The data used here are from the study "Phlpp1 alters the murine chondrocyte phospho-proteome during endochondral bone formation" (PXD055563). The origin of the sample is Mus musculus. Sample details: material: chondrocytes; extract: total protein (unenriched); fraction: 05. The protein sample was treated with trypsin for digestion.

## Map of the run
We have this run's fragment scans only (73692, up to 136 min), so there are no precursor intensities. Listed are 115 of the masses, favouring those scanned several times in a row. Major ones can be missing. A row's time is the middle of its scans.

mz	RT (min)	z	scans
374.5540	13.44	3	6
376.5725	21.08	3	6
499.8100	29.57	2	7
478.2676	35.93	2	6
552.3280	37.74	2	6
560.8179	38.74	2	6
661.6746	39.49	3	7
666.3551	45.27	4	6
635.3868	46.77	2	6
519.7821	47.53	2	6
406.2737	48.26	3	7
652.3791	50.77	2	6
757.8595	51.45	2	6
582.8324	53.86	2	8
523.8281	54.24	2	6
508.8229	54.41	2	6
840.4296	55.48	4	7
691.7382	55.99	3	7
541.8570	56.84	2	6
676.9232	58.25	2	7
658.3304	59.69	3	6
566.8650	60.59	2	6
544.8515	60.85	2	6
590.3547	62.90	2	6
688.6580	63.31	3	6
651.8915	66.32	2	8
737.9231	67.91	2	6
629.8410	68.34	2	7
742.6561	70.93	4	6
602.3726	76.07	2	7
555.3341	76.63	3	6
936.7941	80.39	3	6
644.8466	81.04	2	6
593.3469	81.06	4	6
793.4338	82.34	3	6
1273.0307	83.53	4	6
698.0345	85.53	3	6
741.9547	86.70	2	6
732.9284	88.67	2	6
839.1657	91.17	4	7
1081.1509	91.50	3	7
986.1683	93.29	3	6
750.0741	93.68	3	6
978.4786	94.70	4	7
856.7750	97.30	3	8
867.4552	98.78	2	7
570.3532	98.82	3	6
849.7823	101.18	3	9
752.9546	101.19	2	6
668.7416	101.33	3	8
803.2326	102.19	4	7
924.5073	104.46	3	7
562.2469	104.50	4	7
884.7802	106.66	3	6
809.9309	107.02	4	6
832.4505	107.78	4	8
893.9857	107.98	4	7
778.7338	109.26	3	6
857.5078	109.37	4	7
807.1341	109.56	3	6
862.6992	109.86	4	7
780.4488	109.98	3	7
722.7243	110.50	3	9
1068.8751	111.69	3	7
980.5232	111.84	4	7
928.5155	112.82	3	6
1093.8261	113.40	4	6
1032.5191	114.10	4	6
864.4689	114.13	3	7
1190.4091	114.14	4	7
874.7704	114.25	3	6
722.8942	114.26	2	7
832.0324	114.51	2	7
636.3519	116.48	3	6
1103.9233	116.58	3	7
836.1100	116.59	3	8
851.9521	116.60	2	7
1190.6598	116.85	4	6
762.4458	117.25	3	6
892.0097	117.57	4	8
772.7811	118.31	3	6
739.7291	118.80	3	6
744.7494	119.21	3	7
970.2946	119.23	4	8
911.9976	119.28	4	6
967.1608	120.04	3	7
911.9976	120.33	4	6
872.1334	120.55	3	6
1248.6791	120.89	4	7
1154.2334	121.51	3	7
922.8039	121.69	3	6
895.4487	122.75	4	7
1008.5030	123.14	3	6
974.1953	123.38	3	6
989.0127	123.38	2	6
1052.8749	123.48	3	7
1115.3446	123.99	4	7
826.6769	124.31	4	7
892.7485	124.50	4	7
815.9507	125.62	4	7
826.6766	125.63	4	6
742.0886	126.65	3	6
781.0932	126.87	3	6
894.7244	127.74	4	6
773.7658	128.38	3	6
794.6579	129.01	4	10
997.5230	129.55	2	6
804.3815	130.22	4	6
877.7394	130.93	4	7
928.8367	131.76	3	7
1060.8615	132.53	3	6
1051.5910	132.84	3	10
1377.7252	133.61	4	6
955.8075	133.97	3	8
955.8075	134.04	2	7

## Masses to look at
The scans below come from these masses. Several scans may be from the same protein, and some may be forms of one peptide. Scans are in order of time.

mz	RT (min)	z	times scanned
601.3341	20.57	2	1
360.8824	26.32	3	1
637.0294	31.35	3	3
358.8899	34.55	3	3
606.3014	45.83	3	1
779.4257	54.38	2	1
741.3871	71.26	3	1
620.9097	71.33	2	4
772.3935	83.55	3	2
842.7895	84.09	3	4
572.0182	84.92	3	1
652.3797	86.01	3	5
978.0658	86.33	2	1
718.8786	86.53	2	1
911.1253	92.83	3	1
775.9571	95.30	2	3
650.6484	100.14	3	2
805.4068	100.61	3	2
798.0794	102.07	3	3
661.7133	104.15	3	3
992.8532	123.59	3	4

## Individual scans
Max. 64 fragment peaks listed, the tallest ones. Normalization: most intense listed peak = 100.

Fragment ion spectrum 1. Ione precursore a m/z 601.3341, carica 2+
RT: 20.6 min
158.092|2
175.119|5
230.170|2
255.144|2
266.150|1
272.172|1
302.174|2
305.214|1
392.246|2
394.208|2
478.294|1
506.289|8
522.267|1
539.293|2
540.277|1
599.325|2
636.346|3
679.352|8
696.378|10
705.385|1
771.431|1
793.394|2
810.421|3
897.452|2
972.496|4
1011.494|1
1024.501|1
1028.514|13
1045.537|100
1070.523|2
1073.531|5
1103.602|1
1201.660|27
Labelled peaks: y1 +R at 175.119 | y2 +P at 272.172 | y7 at 810.421 | b1 +(+304.21)-S at 392.246 | b4 +QQG at 705.385 | y1-NH3 at 158.092 | y2-NH3 at 255.144 | y7-NH3 at 793.394 | p at 1201.660 | tag ion at 305.214
ID: (+304.21)-SQQGPQPR [probable]
From: Angiomotin-like protein 2 (Amotl2, Q8K371)

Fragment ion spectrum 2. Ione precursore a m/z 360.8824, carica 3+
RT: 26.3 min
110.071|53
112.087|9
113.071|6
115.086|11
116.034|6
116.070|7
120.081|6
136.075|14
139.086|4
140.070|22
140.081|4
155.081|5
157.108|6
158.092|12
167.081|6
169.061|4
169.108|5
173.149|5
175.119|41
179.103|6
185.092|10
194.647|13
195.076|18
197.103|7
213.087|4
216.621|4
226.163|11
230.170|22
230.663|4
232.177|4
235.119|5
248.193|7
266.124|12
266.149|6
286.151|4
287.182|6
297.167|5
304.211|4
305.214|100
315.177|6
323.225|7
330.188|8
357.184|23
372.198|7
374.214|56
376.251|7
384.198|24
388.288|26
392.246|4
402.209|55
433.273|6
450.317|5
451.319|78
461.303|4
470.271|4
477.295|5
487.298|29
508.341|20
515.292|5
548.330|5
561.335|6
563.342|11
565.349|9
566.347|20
Labelled peaks: y1 +K(+304.21) at 451.319 | y1++ at 226.163 | y2 +D at 566.347 | b3 +RGT at 315.177 | b3++ at 158.092 | b4 +S at 402.209 | b5 +L at 515.292 | y2-H2O at 548.330 | b2-NH3 at 197.103 | b3-H2O at 297.167 | b4-H2O at 384.198 | a3 at 287.182 | a4 at 374.214 | a5 at 487.298 | immonium R-NH3 at 112.087 | tag ion at 305.214
ID: RGTSLDK(+304.21) [probable]
From: EEF1A lysine methyltransferase 2 (Eef1akmt2, Q9D853)

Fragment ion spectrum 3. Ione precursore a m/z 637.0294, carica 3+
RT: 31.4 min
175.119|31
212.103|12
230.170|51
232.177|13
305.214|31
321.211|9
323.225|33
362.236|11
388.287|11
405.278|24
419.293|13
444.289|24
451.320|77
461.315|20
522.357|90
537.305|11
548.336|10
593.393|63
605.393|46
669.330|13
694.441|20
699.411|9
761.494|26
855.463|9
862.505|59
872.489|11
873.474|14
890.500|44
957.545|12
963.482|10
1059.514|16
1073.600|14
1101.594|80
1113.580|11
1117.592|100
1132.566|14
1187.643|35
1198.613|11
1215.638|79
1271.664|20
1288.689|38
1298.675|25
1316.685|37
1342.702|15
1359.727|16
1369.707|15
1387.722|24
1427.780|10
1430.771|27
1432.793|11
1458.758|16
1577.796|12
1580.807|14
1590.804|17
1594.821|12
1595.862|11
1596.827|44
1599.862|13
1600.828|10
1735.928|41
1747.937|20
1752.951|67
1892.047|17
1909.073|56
Labelled peaks: y1 +K(+304.21) at 451.320 | y2 +A at 522.357 | y3 +A at 593.393 | y4 +T at 694.441 | b1 +(+304.21)-R at 461.315 | b6 at 890.500 | b8 +PN at 1101.594 | b9 +N at 1215.638 | b10 +T at 1316.685 | b11 +A at 1387.722 | b12 +A at 1458.758 | b4-NH3 at 699.411 | b6-H2O at 872.489 | b6-NH3 at 873.474 | b9-NH3 at 1198.613 | b10-H2O at 1298.675 | b11-H2O at 1369.707 | a6 at 862.505 | a8 at 1073.600 | a9 at 1187.643 | a10 at 1288.689 | a11 at 1359.727 | a12 at 1430.771 | p at 1909.073 | tag ion at 305.214
ID: (+304.21)-RPSASSPNNTAAK(+304.21) [confident]
From: Lysine-specific demethylase PHF2 (Phf2, Q9WTU0)

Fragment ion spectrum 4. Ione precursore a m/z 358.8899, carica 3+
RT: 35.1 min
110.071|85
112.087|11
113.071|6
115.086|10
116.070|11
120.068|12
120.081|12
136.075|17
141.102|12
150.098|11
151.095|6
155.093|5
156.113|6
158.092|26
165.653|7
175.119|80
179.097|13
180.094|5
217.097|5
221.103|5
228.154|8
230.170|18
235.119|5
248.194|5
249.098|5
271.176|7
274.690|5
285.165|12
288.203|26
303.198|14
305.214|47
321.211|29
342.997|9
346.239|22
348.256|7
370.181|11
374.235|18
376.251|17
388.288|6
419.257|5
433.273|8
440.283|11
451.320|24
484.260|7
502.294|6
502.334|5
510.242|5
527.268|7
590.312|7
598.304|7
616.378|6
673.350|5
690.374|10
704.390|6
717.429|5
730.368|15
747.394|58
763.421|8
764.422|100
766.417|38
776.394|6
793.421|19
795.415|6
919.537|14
Labelled peaks: no ion series assigned
ID: none found

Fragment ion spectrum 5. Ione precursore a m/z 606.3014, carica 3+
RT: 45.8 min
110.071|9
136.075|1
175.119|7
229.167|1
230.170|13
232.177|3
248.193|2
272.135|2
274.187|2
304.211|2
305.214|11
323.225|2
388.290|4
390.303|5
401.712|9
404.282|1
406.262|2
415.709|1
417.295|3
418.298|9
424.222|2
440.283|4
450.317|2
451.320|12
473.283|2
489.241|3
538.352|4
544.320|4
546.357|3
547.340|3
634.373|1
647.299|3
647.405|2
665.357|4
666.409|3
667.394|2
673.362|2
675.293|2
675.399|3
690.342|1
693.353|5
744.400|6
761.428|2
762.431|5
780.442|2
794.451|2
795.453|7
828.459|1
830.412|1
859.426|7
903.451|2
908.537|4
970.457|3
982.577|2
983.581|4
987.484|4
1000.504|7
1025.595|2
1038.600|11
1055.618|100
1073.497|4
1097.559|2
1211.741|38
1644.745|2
Labelled peaks: y1 +R at 175.119 | y4 +AIN at 473.283 | y5 +A at 544.320 | y6 +E at 673.362 | y7 +A at 744.400 | y8 +D at 859.426 | y9 +Q at 987.484 | b3 +(+304.21)-QN(-17.03)Y at 693.353 | b4 +H at 830.412 | b4++ at 415.709 | b6 +QD at 1073.497 | y2-NH3 at 272.135 | y9-NH3 at 970.457 | a3 at 665.357 | immonium H at 110.071 | immonium Y at 136.075 | tag ion at 305.214
ID: (+304.21)-QN(-17.03)YHQDAEAAINR [possible] / (+304.21)-Q(-17.03)NYHQDAEAAINR [unlikely]
From: Ferritin heavy chain (Fth1, P09528), if the peptide is right

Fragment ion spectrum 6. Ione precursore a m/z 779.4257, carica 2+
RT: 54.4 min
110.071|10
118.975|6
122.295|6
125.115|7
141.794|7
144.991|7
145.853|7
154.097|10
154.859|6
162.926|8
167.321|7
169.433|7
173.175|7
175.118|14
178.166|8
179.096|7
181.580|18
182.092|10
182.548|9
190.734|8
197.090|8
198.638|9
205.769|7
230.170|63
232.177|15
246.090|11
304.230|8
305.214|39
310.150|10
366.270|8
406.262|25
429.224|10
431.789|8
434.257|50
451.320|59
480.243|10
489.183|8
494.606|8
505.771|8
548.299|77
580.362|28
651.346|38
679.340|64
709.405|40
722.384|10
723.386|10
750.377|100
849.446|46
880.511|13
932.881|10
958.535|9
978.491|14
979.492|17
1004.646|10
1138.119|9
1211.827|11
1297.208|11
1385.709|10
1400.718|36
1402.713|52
Labelled peaks: y1 +K(+304.21) at 451.320 | y2 +E at 580.362 | y3 +E at 709.405 | b1 +(+304.21)-E at 434.257 | b2 +N at 548.299 | b3 +M at 679.340 | b4 +A at 750.377 | b5 +V at 849.446 | b6 +E at 978.491 | a1 at 406.262 | a3 at 651.346 | a4 at 722.384 | int. NM at 246.090 | tag ion at 305.214
ID: (+304.21)-ENMAVEEK(+304.21) [confident]
From: Coiled-coil domain-containing protein 9 (Ccdc9, Q8VC31)

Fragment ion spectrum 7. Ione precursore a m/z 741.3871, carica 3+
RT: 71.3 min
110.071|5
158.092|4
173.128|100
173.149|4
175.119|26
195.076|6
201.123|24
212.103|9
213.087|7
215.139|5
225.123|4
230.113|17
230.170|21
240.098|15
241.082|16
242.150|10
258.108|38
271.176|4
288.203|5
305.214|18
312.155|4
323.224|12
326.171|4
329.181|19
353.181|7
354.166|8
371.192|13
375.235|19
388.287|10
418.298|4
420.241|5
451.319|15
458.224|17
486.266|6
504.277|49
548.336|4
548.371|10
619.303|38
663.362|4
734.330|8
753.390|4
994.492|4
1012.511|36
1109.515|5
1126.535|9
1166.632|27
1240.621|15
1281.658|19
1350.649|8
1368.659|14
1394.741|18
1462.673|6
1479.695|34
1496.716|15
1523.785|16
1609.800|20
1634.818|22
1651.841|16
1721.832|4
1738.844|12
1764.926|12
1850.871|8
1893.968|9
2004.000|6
Labelled peaks: y1 +R at 175.119 | y2 +L at 288.203 | y3 +S at 375.235 | y4 +E at 504.277 | y5 +D at 619.303 | y6 +D at 734.330 | y7 +K(+304.21) at 1166.632 | y8 +D at 1281.658 | y9 +L at 1394.741 | y10 +E at 1523.785 | y11 +Q at 1651.841 | y12 +I at 1764.926 | y13 +E at 1893.968 | b2 +SI at 201.123 | b3 +Q at 329.181 | b4 +E at 458.224 | y1-NH3 at 158.092 | y2-NH3 at 271.176 | y4-H2O at 486.266 | y10-H2O++ at 753.390 | y11-NH3 at 1634.818 | y14-H2O at 2004.000 | b3-NH3 at 312.155 | a2 at 173.128 | int. QE-CO at 230.113 | int. QE-H2O at 240.098 | int. IQ at 242.150 | int. QE at 258.108 | int. IQE-H2O at 353.181 | int. IQE at 371.192 | int. DK(+304.21) at 548.336 | int. DK(+304.21)D at 663.362 | tag ion at 305.214
ID: SIQEIQELDK(+304.21)DDESLR [confident]
From: Rho GDP-dissociation inhibitor 1 (Arhgdia, Q99PT1)

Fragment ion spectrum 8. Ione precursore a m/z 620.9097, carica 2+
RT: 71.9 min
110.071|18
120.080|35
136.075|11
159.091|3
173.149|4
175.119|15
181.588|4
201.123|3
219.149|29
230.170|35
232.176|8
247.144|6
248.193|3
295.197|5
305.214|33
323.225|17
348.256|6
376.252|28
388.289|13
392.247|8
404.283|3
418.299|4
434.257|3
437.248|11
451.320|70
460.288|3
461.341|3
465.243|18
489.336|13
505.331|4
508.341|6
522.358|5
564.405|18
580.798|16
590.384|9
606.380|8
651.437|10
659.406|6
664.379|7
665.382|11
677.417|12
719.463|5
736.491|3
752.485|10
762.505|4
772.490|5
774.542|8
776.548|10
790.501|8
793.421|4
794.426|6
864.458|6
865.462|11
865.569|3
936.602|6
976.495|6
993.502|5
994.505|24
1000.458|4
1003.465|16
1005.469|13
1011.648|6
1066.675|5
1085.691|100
Labelled peaks: no ion series assigned
ID: none found

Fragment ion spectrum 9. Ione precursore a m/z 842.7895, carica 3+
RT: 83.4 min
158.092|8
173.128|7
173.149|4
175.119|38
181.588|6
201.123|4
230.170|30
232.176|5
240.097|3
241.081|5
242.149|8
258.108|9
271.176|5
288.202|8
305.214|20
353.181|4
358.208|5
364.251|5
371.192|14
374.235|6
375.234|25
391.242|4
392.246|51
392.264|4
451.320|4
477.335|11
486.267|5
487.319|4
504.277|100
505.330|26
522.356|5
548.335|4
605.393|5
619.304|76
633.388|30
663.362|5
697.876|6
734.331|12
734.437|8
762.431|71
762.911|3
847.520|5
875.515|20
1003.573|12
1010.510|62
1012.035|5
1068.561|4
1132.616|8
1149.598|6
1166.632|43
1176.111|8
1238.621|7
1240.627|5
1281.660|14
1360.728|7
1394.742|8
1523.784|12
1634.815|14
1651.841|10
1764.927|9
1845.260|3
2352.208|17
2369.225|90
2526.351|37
Compared with scan 7, this peptide measures about 304.21 Da heavier. Shared peaks include that scan's y5, y6, y7, y8, y9, y10, y11 and y12. Shifted by that mass: scan 7's b2 to 505.330, b3 to 633.388, b4 to 762.431.
Labelled peaks: y1 +R at 175.119 | y2 +L at 288.202 | y3 +S at 375.234 | y4 +E at 504.277 | y5 +D at 619.304 | y6 +D at 734.331 | y7 +K(+304.21) at 1166.632 | y8 +D at 1281.660 | y9 +L at 1394.742 | y9++ at 697.876 | y10 +E at 1523.784 | y11 +Q at 1651.841 | y12 +I at 1764.927 | b1 +(+304.21)-S at 392.246 | b2 +I at 505.330 | b3 +Q at 633.388 | b4 +E at 762.431 | b5 +I at 875.515 | b6 +Q at 1003.573 | b7 +E at 1132.616 | b9 +LD at 1360.728 | b12++ +K(+304.21)DD at 1012.035 | y1-NH3 at 158.092 | y2-NH3 at 271.176 | y3-NH3 at 358.208 | y4-H2O at 486.267 | y7-NH3 at 1149.598 | y11-NH3 at 1634.815 | b2-H2O at 487.319 | a1 at 364.251 | a2 at 477.335 | a3 at 605.393 | a4 at 734.437 | a5 at 847.520 | p at 2526.351 | int. SL-CO at 173.128 | int. SL at 201.123 | int. QE-H2O at 240.097 | int. IQ at 242.149 | int. QE at 258.108 | int. IQE-H2O at 353.181 | int. IQE at 371.192 | int. DK(+304.21) at 548.335 | int. DK(+304.21)D at 663.362 | tag ion at 305.214
ID: (+304.21)-SIQEIQELDK(+304.21)DDESLR [confident]
From: Rho GDP-dissociation inhibitor 1 (Arhgdia, Q99PT1)

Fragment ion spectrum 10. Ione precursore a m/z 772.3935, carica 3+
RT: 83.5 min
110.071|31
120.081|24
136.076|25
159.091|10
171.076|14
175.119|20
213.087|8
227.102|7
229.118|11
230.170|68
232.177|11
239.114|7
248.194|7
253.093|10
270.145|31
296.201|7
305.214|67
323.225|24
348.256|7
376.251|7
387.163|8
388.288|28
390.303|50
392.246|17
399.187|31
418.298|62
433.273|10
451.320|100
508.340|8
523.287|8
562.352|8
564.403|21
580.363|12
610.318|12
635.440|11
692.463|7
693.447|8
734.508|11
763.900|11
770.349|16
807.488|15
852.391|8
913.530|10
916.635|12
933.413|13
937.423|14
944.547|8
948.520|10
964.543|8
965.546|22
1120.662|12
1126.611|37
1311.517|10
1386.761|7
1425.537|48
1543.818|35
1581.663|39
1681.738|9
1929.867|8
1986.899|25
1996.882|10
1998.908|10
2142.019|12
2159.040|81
Labelled peaks: y1 +K(+304.21) at 451.320 | y2 +L at 564.403 | y3 +A at 635.440 | y4 +V at 734.508 | y7 +RDD at 1120.662 | b1 +(+304.21)-S at 392.246 | b2 +M at 523.287 | b3 +S at 610.318 | b4 +C(+57.02) at 770.349 | b5 +Y at 933.413 | b10 at 1581.663 | int. DRD at 387.163 | immonium F at 120.081 | immonium Y at 136.076 | tag ion at 305.214
ID: (+304.21)-SMSC(+57.02)YFDRDDVALK(+304.21) [confident]
From: Ferritin heavy chain (Fth1, P09528)

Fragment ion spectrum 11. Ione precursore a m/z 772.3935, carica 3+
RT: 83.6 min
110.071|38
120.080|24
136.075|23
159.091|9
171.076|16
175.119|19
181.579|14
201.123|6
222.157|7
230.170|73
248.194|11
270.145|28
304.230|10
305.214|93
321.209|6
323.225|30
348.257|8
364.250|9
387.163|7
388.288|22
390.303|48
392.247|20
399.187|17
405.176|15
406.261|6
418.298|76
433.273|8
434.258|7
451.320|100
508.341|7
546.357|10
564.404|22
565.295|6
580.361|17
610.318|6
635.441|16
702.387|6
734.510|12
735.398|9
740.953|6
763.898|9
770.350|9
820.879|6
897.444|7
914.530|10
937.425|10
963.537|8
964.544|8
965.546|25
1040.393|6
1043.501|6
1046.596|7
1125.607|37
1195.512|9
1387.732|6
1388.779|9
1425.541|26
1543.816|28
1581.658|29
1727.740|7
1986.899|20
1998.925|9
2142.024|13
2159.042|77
Same precursor as scan 10 and at about the same time. The peaks in common include that scan's b1, b3, b4, b10, y1, y2, y3 and y4.
Labelled peaks: y1 +K(+304.21) at 451.320 | y2 +L at 564.404 | y3 +A at 635.441 | y4 +V at 734.510 | b1 +(+304.21)-S at 392.247 | b3 +MS at 610.318 | b4 +C(+57.02) at 770.350 | b7 +YFD at 1195.512 | b10 +RDD at 1581.658 | a1 at 364.250 | int. DRD at 387.163 | immonium F at 120.080 | immonium Y at 136.075 | tag ion at 305.214
ID: (+304.21)-SMSC(+57.02)YFDRDDVALK(+304.21) [confident]
From: Ferritin heavy chain (Fth1, P09528)

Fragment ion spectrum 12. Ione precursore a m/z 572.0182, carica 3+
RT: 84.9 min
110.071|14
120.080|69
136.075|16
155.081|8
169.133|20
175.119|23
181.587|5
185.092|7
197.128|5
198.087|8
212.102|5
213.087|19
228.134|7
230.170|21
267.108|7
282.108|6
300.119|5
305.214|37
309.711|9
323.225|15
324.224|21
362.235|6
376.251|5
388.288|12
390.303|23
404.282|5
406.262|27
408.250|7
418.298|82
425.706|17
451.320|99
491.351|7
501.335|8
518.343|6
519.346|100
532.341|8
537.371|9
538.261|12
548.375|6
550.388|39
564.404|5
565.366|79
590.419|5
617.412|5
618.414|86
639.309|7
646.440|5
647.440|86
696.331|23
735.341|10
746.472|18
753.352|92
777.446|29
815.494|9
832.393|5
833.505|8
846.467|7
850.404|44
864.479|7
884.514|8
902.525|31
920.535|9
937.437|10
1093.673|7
Labelled peaks: y1 +K(+304.21) at 451.320 | y2 +V at 550.388 | y3 +P at 647.440 | y3++ at 324.224 | b1 +(+304.21)-T at 406.262 | b2 +I at 519.346 | b3 +V at 618.414 | b4 +Q at 746.472 | b5 +S at 833.505 | b6 +S at 920.535 | b2-H2O at 501.335 | b5-H2O at 815.494 | b6-H2O at 902.525 | a2 at 491.351 | a3 at 590.419 | int. PV-CO at 169.133 | int. PV at 197.128 | int. VQ at 228.134 | immonium F at 120.080 | tag ion at 305.214
ID: (+304.21)-TIVQSSFPVK(+304.21) [confident]
From: Integrator complex subunit 8 (Ints8, Q80V86)

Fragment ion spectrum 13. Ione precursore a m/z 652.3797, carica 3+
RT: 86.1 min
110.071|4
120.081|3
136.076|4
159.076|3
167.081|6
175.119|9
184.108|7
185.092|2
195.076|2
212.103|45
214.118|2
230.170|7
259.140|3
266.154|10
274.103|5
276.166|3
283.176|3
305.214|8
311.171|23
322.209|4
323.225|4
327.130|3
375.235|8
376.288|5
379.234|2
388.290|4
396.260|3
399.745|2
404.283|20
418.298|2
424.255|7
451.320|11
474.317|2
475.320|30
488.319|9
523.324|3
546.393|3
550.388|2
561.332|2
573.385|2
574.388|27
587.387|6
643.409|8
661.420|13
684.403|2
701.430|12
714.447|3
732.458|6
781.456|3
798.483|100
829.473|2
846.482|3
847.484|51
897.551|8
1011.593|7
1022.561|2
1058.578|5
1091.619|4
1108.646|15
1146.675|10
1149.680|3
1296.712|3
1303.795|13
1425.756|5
Labelled peaks: y1 +R at 175.119 | y2 +T at 276.166 | y3 +V at 375.235 | y4 +I at 488.319 | y5 +V at 587.387 | y6 +N at 701.430 | y7 +P at 798.483 | y7++ at 399.745 | y8 +V at 897.551 | y9 +N at 1011.593 | y10 +P at 1108.646 | b1 +(+304.21)-V at 404.283 | b2 +A at 475.320 | b3 +V at 574.388 | b4 +S at 661.420 | b5 +A at 732.458 | b6 +D at 847.484 | b8 +PN at 1058.578 | y2-NH3 at 259.140 | y6-NH3 at 684.403 | y7-NH3 at 781.456 | y10-NH3 at 1091.619 | b4-H2O at 643.409 | b5-H2O at 714.447 | b6-H2O at 829.473 | a1 at 376.288 | a3 at 546.393 | int. SA at 159.076 | int. PN-CO at 184.108 | int. PN at 212.103 | int. NV at 214.118 | int. SAD at 274.103 | int. PNV at 311.171 | int. DPN at 327.130 | int. PNVI at 424.255 | int. PNVIV at 523.324 | tag ion at 305.214
ID: (+304.21)-VAVSADPNVPNVIVTR [confident]
From: Rho GDP-dissociation inhibitor 1 (Arhgdia, Q99PT1)

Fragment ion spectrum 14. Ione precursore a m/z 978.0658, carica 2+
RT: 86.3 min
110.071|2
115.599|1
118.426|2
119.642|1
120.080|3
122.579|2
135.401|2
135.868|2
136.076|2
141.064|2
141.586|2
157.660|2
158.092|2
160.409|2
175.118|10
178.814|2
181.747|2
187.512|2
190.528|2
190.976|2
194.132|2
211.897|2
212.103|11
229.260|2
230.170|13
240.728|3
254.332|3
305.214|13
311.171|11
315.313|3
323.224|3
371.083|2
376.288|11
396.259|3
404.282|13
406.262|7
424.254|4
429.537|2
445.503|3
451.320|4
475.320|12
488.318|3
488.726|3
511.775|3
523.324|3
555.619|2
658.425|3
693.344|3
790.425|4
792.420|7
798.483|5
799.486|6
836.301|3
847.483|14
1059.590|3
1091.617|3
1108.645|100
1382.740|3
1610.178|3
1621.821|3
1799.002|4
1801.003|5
Same neutral mass as scan 13, in a different charge state and at about the same time. Recurring here: that scan's b1, b2, b6, y1, y4, y7 and y10.
Labelled peaks: y1 +R at 175.118 | y4 +IVT at 488.318 | y7 +PNV at 798.483 | y10 +PNV at 1108.645 | b1 +(+304.21)-V at 404.282 | b2 +A at 475.320 | b6 at 847.483 | y1-NH3 at 158.092 | y10-NH3 at 1091.617 | a1 at 376.288 | int. PN at 212.103 | int. PNV at 311.171 | int. PNVI at 424.254 | int. PNVIV at 523.324 | tag ion at 305.214
ID: (+304.21)-VAVSADPNVPNVIVTR [probable]
From: Rho GDP-dissociation inhibitor 1 (Arhgdia, Q99PT1)

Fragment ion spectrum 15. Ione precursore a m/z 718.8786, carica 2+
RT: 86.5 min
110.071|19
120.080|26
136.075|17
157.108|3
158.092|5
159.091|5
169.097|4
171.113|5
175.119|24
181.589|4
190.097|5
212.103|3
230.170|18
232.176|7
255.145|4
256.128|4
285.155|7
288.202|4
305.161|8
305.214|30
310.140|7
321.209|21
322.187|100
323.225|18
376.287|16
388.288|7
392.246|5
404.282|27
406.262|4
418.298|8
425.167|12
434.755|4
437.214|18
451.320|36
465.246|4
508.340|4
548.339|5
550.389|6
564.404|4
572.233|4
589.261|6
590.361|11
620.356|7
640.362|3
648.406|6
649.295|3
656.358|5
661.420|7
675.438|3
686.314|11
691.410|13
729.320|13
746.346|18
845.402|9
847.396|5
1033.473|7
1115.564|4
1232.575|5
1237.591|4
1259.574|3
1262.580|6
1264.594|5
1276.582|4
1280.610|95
Labelled peaks: y1 +R at 175.119 | y2 +F at 322.187 | y3 +D at 437.214 | y5 +PD at 649.295 | y6 +P at 746.346 | y7 +T at 847.396 | y8 +W at 1033.473 | b1 +(+304.21)-V at 404.282 | b2 +W at 590.361 | b3 +T at 691.410 | b7 at 1115.564 | y1-H2O at 157.108 | y1-NH3 at 158.092 | y2-NH3 at 305.161 | y6-NH3 at 729.320 | a1 at 376.287 | int. PPD at 310.140 | int. PPDD at 425.167 | int. PPDDF at 572.233 | immonium F at 120.080 | immonium W at 159.091 | tag ion at 305.214
ID: (+304.21)-VWTPPDDFR [confident]
From: Large ribosomal subunit protein uL13m (Mrpl13, Q9D1P0)

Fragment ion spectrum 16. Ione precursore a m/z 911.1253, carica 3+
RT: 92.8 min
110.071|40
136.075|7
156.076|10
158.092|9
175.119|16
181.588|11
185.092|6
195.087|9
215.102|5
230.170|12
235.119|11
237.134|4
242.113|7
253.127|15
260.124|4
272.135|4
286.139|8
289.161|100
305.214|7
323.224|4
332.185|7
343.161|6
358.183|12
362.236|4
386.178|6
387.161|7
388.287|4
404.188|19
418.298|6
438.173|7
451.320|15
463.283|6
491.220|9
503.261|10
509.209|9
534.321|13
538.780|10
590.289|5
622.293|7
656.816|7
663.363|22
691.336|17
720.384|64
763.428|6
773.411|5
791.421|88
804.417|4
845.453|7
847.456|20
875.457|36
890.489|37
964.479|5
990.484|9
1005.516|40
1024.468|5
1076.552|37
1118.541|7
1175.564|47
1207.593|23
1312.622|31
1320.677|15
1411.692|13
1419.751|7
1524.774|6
Labelled peaks: y1 +R at 175.119 | y3 +GG at 289.161 | y4 +N(+0.98) at 404.188 | y5 +S at 491.220 | y6 +V at 590.289 | y7 +T at 691.336 | y8 +I at 804.417 | y9 +A at 875.457 | y10 +D at 990.484 | y11 +Q at 1118.541 | y12 +G at 1175.564 | y13 +H at 1312.622 | y13++ at 656.816 | y14 +V at 1411.692 | y15 +L at 1524.774 | b1 +(+304.21)-G at 362.236 | b2 +T at 463.283 | b3 +A at 534.321 | b4 +E at 663.363 | b5 +G at 720.384 | b6 +A at 791.421 | b7 +V at 890.489 | b8 +D at 1005.516 | b9 +A at 1076.552 | b10 +M at 1207.593 | b11 +L at 1320.677 | b12 +V at 1419.751 | b17++ at 964.479 | y1-NH3 at 158.092 | y3-NH3 at 272.135 | y4-H2O at 386.178 | y4-NH3 at 387.161 | b6-H2O at 773.411 | a6 at 763.428 | int. HG at 195.087 | int. VD at 215.102 | int. VH at 237.134 | int. AVD at 286.139 | int. GAVD at 343.161 | int. HGQD at 438.173 | immonium H at 110.071 | tag ion at 305.214
ID: (+304.21)-GTAEGAVDAMLVHGQDAITVSN(+0.98)GGR [confident]
From: ER membrane protein complex subunit 1 (Emc1, Q8C7X2)

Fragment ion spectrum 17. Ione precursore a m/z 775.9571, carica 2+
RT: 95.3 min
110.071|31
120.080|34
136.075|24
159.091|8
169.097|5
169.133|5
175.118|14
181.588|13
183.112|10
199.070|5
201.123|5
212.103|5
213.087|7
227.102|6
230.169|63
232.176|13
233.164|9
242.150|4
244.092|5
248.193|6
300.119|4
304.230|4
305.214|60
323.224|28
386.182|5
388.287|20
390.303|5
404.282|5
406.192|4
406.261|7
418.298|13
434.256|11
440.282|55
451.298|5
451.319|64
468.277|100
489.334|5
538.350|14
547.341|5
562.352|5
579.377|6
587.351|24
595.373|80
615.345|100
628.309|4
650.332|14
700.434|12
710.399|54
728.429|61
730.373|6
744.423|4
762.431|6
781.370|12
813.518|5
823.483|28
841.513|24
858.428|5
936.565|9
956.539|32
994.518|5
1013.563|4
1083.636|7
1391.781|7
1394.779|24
Labelled peaks: y1 +K(+304.21) at 451.319 | y2 +S at 538.350 | y3 +G at 595.373 | y4 +N(+0.98) at 710.399 | y5 +L at 823.483 | y6 +I at 936.565 | y7 +F at 1083.636 | b1 +(+304.21)-Y at 468.277 | b2 +F at 615.345 | b3 +I at 728.429 | b4 +L at 841.513 | b5 +N(+0.98) at 956.539 | b6 +G at 1013.563 | a1 at 440.282 | a2 at 587.351 | a3 at 700.434 | a4 at 813.518 | immonium F at 120.080 | immonium Y at 136.075 | tag ion at 305.214
ID: (+304.21)-YFILN(+0.98)GSK(+304.21) [confident]
From: Complex I assembly factor ACAD9, mitochondrial (Acad9, Q8JZN5)

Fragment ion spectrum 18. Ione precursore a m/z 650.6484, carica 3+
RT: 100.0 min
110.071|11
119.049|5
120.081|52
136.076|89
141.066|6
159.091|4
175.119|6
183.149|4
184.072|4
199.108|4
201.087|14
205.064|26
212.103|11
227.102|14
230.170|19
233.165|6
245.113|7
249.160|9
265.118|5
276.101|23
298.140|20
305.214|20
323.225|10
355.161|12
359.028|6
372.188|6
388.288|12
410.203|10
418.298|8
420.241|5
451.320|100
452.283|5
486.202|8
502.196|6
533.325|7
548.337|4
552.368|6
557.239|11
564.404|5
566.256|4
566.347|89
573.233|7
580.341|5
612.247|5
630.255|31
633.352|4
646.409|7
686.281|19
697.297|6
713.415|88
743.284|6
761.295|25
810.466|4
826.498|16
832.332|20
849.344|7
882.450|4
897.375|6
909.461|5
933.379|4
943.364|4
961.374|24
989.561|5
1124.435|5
Labelled peaks: y1 +K(+304.21) at 451.320 | y2 +D at 566.347 | y3 +F at 713.415 | y4 +L at 826.498 | y5 +Y at 989.561 | b2 +M(+15.99)G at 205.064 | b3 +A at 276.101 | b5 +PE at 502.196 | b6 +A at 573.233 | b7 +G at 630.255 | b8 +M at 761.295 | b9 +A at 832.332 | b10 +E at 961.374 | b11 +Y at 1124.435 | y2-H2O at 548.337 | b2-CH4SO at 141.066 | b3-CH4SO at 212.103 | b7-CH4SO at 566.256 | b7-H2O at 612.247 | b8-CH4SO at 697.297 | b8-H2O at 743.284 | b10-CH4SO at 897.375 | b10-H2O at 943.364 | a10 at 933.379 | int. PE-CO at 199.108 | int. EA at 201.087 | int. PE at 227.102 | int. APE at 298.140 | int. GAPE at 355.161 | int. PEAGM at 486.202 | int. PEAGMA at 557.239 | immonium F at 120.081 | immonium Y at 136.076 | tag ion at 305.214
ID: M(+15.99)GAPEAGMAEYLFDK(+304.21) [confident]
From: Ferritin heavy chain (Fth1, P09528)

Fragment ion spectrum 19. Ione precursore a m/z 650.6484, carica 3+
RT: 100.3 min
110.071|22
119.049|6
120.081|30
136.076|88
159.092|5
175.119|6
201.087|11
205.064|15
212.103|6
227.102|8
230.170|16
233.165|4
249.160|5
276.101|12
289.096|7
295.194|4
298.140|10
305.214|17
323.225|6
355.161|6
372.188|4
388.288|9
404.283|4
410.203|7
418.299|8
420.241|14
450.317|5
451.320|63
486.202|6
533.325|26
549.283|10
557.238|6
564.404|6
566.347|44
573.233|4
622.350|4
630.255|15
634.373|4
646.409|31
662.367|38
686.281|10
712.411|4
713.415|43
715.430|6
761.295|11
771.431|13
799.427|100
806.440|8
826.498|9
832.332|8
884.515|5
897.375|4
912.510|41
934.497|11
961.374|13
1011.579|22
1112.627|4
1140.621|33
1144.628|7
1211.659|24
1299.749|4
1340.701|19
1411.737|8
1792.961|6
Same precursor as scan 18 and at about the same time. Recurring here: that scan's b7, b8, b9, b10, y1, y2, y3 and y4.
Labelled peaks: y1 +K(+304.21) at 451.320 | y2 +D at 566.347 | y3 +F at 713.415 | y4 +L at 826.498 | b2 +M(+15.99)G at 205.064 | b3 +A at 276.101 | b6 +PEA at 573.233 | b7 +G at 630.255 | b8 +M at 761.295 | b9 +A at 832.332 | b10 +E at 961.374 | b3-CH4SO at 212.103 | b10-CH4SO at 897.375 | int. APE at 298.140 | int. GAPE at 355.161 | int. PEAGM at 486.202 | int. PEAGMA at 557.238 | immonium F at 120.081 | immonium Y at 136.076 | tag ion at 305.214
ID: M(+15.99)GAPEAGMAEYLFDK(+304.21) [confident]
From: Ferritin heavy chain (Fth1, P09528)

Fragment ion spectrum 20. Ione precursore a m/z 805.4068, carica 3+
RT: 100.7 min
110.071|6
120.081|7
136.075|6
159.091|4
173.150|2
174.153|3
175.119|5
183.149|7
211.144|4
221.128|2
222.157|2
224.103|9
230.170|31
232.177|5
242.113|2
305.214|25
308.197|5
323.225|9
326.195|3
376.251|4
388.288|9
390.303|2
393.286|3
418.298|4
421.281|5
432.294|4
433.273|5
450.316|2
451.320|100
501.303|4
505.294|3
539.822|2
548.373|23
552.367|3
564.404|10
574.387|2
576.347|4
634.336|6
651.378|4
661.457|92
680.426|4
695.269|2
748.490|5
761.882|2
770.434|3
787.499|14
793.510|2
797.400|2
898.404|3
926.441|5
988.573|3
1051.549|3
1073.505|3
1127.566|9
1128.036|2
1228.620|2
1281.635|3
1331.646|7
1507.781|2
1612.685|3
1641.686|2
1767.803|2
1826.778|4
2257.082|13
Labelled peaks: y1 +K(+304.21) at 451.320 | y2 +P at 548.373 | y7 at 1127.566 | y8 +T at 1228.620 | b1 +(+304.21)-A at 376.251 | b2 +E at 505.294 | b3 +E at 634.336 | b4 +Y at 797.400 | b5 +E at 926.441 | b6 +F at 1073.505 | immonium F at 120.081 | immonium Y at 136.075 | tag ion at 305.214
ID: (+304.21)-AEEYEFLTPMEEAPK(+304.21), carrying a sodium ion in place of a proton (+21.982 Da) at an undetermined site [probable]
From: Rho GDP-dissociation inhibitor 1 (Arhgdia, Q99PT1)

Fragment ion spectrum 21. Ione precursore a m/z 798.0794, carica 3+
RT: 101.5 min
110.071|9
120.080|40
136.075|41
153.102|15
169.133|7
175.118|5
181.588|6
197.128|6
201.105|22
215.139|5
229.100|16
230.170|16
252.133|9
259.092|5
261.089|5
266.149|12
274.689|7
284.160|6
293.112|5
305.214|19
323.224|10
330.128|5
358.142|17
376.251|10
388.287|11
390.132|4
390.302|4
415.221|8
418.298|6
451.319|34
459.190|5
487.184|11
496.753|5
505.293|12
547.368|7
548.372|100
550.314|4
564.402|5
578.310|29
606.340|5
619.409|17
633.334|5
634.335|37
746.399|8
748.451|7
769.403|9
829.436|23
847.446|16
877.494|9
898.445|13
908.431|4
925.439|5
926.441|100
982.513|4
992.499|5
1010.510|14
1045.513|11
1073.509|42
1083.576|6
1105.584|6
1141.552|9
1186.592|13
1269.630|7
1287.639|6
Relative to scan 20, this peptide measures about 21.98 Da lighter. The peaks in common include that scan's b1, b2, b3, b5, b6, y1 and y2. Shifted by that mass: scan 20's y7 to 1105.584.
Labelled peaks: y1 +K(+304.21) at 451.319 | y2 +P at 548.372 | y2++ at 274.689 | y3 +A at 619.409 | y4 +E at 748.451 | y5 +E at 877.494 | y7 +PM at 1105.584 | b1 +(+304.21)-A at 376.251 | b2 +E at 505.293 | b3 +E at 634.335 | b5 +YE at 926.441 | b6 +F at 1073.509 | b7 +L at 1186.592 | b8 +T at 1287.639 | b5-H2O at 908.431 | b8-H2O at 1269.630 | a3 at 606.340 | a5 at 898.445 | a6 at 1045.513 | int. LT-H2O at 197.128 | int. PM-CO at 201.105 | int. LT at 215.139 | int. PM at 229.100 | int. EE at 259.092 | int. ME at 261.089 | int. EY at 293.112 | int. EEA at 330.128 | int. PME at 358.142 | int. MEE at 390.132 | int. TPME at 459.190 | int. PMEE at 487.184 | immonium F at 120.080 | immonium Y at 136.075 | tag ion at 305.214
ID: (+304.21)-AEEYEFLTPMEEAPK(+304.21) [confident]
From: Rho GDP-dissociation inhibitor 1 (Arhgdia, Q99PT1)

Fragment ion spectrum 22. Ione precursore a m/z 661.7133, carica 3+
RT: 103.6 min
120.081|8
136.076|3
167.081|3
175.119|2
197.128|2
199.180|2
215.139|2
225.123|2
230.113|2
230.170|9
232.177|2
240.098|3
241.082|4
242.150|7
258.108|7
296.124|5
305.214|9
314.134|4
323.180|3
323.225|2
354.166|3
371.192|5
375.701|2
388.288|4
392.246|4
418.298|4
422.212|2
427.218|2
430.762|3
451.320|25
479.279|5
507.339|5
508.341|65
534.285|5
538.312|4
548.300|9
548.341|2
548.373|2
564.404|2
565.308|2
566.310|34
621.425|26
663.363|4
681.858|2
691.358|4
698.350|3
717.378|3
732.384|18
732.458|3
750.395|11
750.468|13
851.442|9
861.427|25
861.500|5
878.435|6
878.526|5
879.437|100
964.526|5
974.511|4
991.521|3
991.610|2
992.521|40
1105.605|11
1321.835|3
Labelled peaks: y1 +K(+304.21) at 451.320 | y2 +G at 508.341 | y3 +L at 621.425 | y4 +E at 750.468 | y5 +Q at 878.526 | y6 +L at 991.610 | b1 +(+304.21)-S at 392.246 | b2 +S at 479.279 | b3 +S at 566.310 | b4 +P at 663.363 | b5 +S at 750.395 | b6 +E at 879.437 | b7 +I at 992.521 | b8 +L at 1105.605 | y4-H2O at 732.458 | y5-NH3 at 861.500 | y5-H2O++ at 430.762 | b3-H2O at 548.300 | b5-H2O at 732.384 | b6-H2O at 861.427 | b7-H2O at 974.511 | a3 at 538.312 | a6 at 851.442 | a7 at 964.526 | int. QE-CO at 230.113 | int. QE-H2O at 240.098 | int. LQ at 242.150 | int. QE at 258.108 | int. PSE-H2O at 296.124 | int. PSE at 314.134 | int. LQE at 371.192 | int. PSEI at 427.218 | tag ion at 305.214
ID: (+304.21)-SSSPSEILQELGK(+304.21) [confident]
From: Glutaminase kidney isoform, mitochondrial (Gls, D3Z7P3)

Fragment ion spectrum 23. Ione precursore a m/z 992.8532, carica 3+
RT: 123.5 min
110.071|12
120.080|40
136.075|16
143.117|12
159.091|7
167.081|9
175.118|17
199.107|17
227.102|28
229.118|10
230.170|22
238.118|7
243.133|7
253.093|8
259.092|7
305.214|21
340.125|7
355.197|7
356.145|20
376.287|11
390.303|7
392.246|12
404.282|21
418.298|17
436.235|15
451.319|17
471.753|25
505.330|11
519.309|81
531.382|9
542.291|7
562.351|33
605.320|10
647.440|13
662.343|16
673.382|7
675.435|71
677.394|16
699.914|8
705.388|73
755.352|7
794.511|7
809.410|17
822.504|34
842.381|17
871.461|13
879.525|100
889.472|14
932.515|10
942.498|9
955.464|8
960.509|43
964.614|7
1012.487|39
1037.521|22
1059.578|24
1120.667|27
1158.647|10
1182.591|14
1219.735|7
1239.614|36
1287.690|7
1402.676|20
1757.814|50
Labelled peaks: y1 +R at 175.118 | y6 at 755.352 | y7 +S at 842.381 | y8 +L at 955.464 | y9 +G at 1012.487 | y11 +GL at 1182.591 | y12 +G at 1239.614 | y13 +Y at 1402.676 | y16 +PEE at 1757.814 | b1 +(+304.21)-S at 392.246 | b2 +L at 505.330 | b3 +G at 562.351 | b4 +L at 675.435 | b5 +F at 822.504 | b6 +G at 879.525 | b8 +IQ at 1120.667 | b9 +V at 1219.735 | a4 at 647.440 | a5 at 794.511 | int. PE-CO at 199.107 | int. PE at 227.102 | int. EE at 259.092 | int. PEE at 356.145 | immonium F at 120.080 | immonium Y at 136.075 | tag ion at 305.214
ID: (+304.21)-SLGLFGIQVPEEYGGLGLSNTMYAR [confident]
From: Complex I assembly factor ACAD9, mitochondrial (Acad9, Q8JZN5)

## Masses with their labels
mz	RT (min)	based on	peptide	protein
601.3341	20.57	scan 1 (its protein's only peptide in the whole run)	(+304.21)-SQQGPQPR	Amotl2 (rests on one peptide)
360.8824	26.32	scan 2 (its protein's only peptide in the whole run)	RGTSLDK(+304.21)	Eef1akmt2 (rests on one peptide)
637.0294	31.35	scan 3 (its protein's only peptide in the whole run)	(+304.21)-RPSASSPNNTAAK(+304.21)	Phf2 (rests on one peptide)
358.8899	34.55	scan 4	no label	-
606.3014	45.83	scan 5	(+304.21)-QN(-17.03)YHQDAEAAINR (only a guess)	Fth1, if the peptide is right
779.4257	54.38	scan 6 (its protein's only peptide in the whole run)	(+304.21)-ENMAVEEK(+304.21)	Ccdc9 (rests on one peptide)
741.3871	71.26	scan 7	SIQEIQELDK(+304.21)DDESLR	Arhgdia
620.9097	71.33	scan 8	no label	-
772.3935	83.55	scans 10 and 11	(+304.21)-SMSC(+57.02)YFDRDDVALK(+304.21)	Fth1
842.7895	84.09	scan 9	(+304.21)-SIQEIQELDK(+304.21)DDESLR	Arhgdia
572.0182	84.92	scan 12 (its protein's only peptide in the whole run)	(+304.21)-TIVQSSFPVK(+304.21)	Ints8 (rests on one peptide)
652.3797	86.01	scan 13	(+304.21)-VAVSADPNVPNVIVTR	Arhgdia
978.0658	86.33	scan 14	(+304.21)-VAVSADPNVPNVIVTR	Arhgdia
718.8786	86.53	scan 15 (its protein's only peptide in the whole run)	(+304.21)-VWTPPDDFR	Mrpl13 (rests on one peptide)
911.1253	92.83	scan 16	(+304.21)-GTAEGAVDAMLVHGQDAITVSN(+0.98)GGR	Emc1
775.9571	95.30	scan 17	(+304.21)-YFILN(+0.98)GSK(+304.21)	Acad9
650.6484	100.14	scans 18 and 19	M(+15.99)GAPEAGMAEYLFDK(+304.21)	Fth1
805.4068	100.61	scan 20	(+304.21)-AEEYEFLTPMEEAPK(+304.21) with a sodium ion in place of a proton (+21.982 Da); the site is not settled	Arhgdia
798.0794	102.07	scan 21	(+304.21)-AEEYEFLTPMEEAPK(+304.21)	Arhgdia
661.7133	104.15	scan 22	(+304.21)-SSSPSEILQELGK(+304.21)	Gls
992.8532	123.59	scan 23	(+304.21)-SLGLFGIQVPEEYGGLGLSNTMYAR	Acad9

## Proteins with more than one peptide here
- Scans 7, 9, 13, 14, 20 and 21: 3 peptides of Rho GDP-dissociation inhibitor 1 (Arhgdia, Q99PT1). These scans cover residues 34-49, 59-74 and 153-167 of its 204 residues.
- Scans 10, 11, 18 and 19: 2 peptides of Ferritin heavy chain (Fth1, P09528). These scans cover residues 37-50 and 159-173 of its 182 residues. Scan 5 may belong here too.
- Scans 17 and 23: 2 peptides of Complex I assembly factor ACAD9, mitochondrial (Acad9, Q8JZN5). These scans cover residues 107-131 and 208-215 of its 625 residues.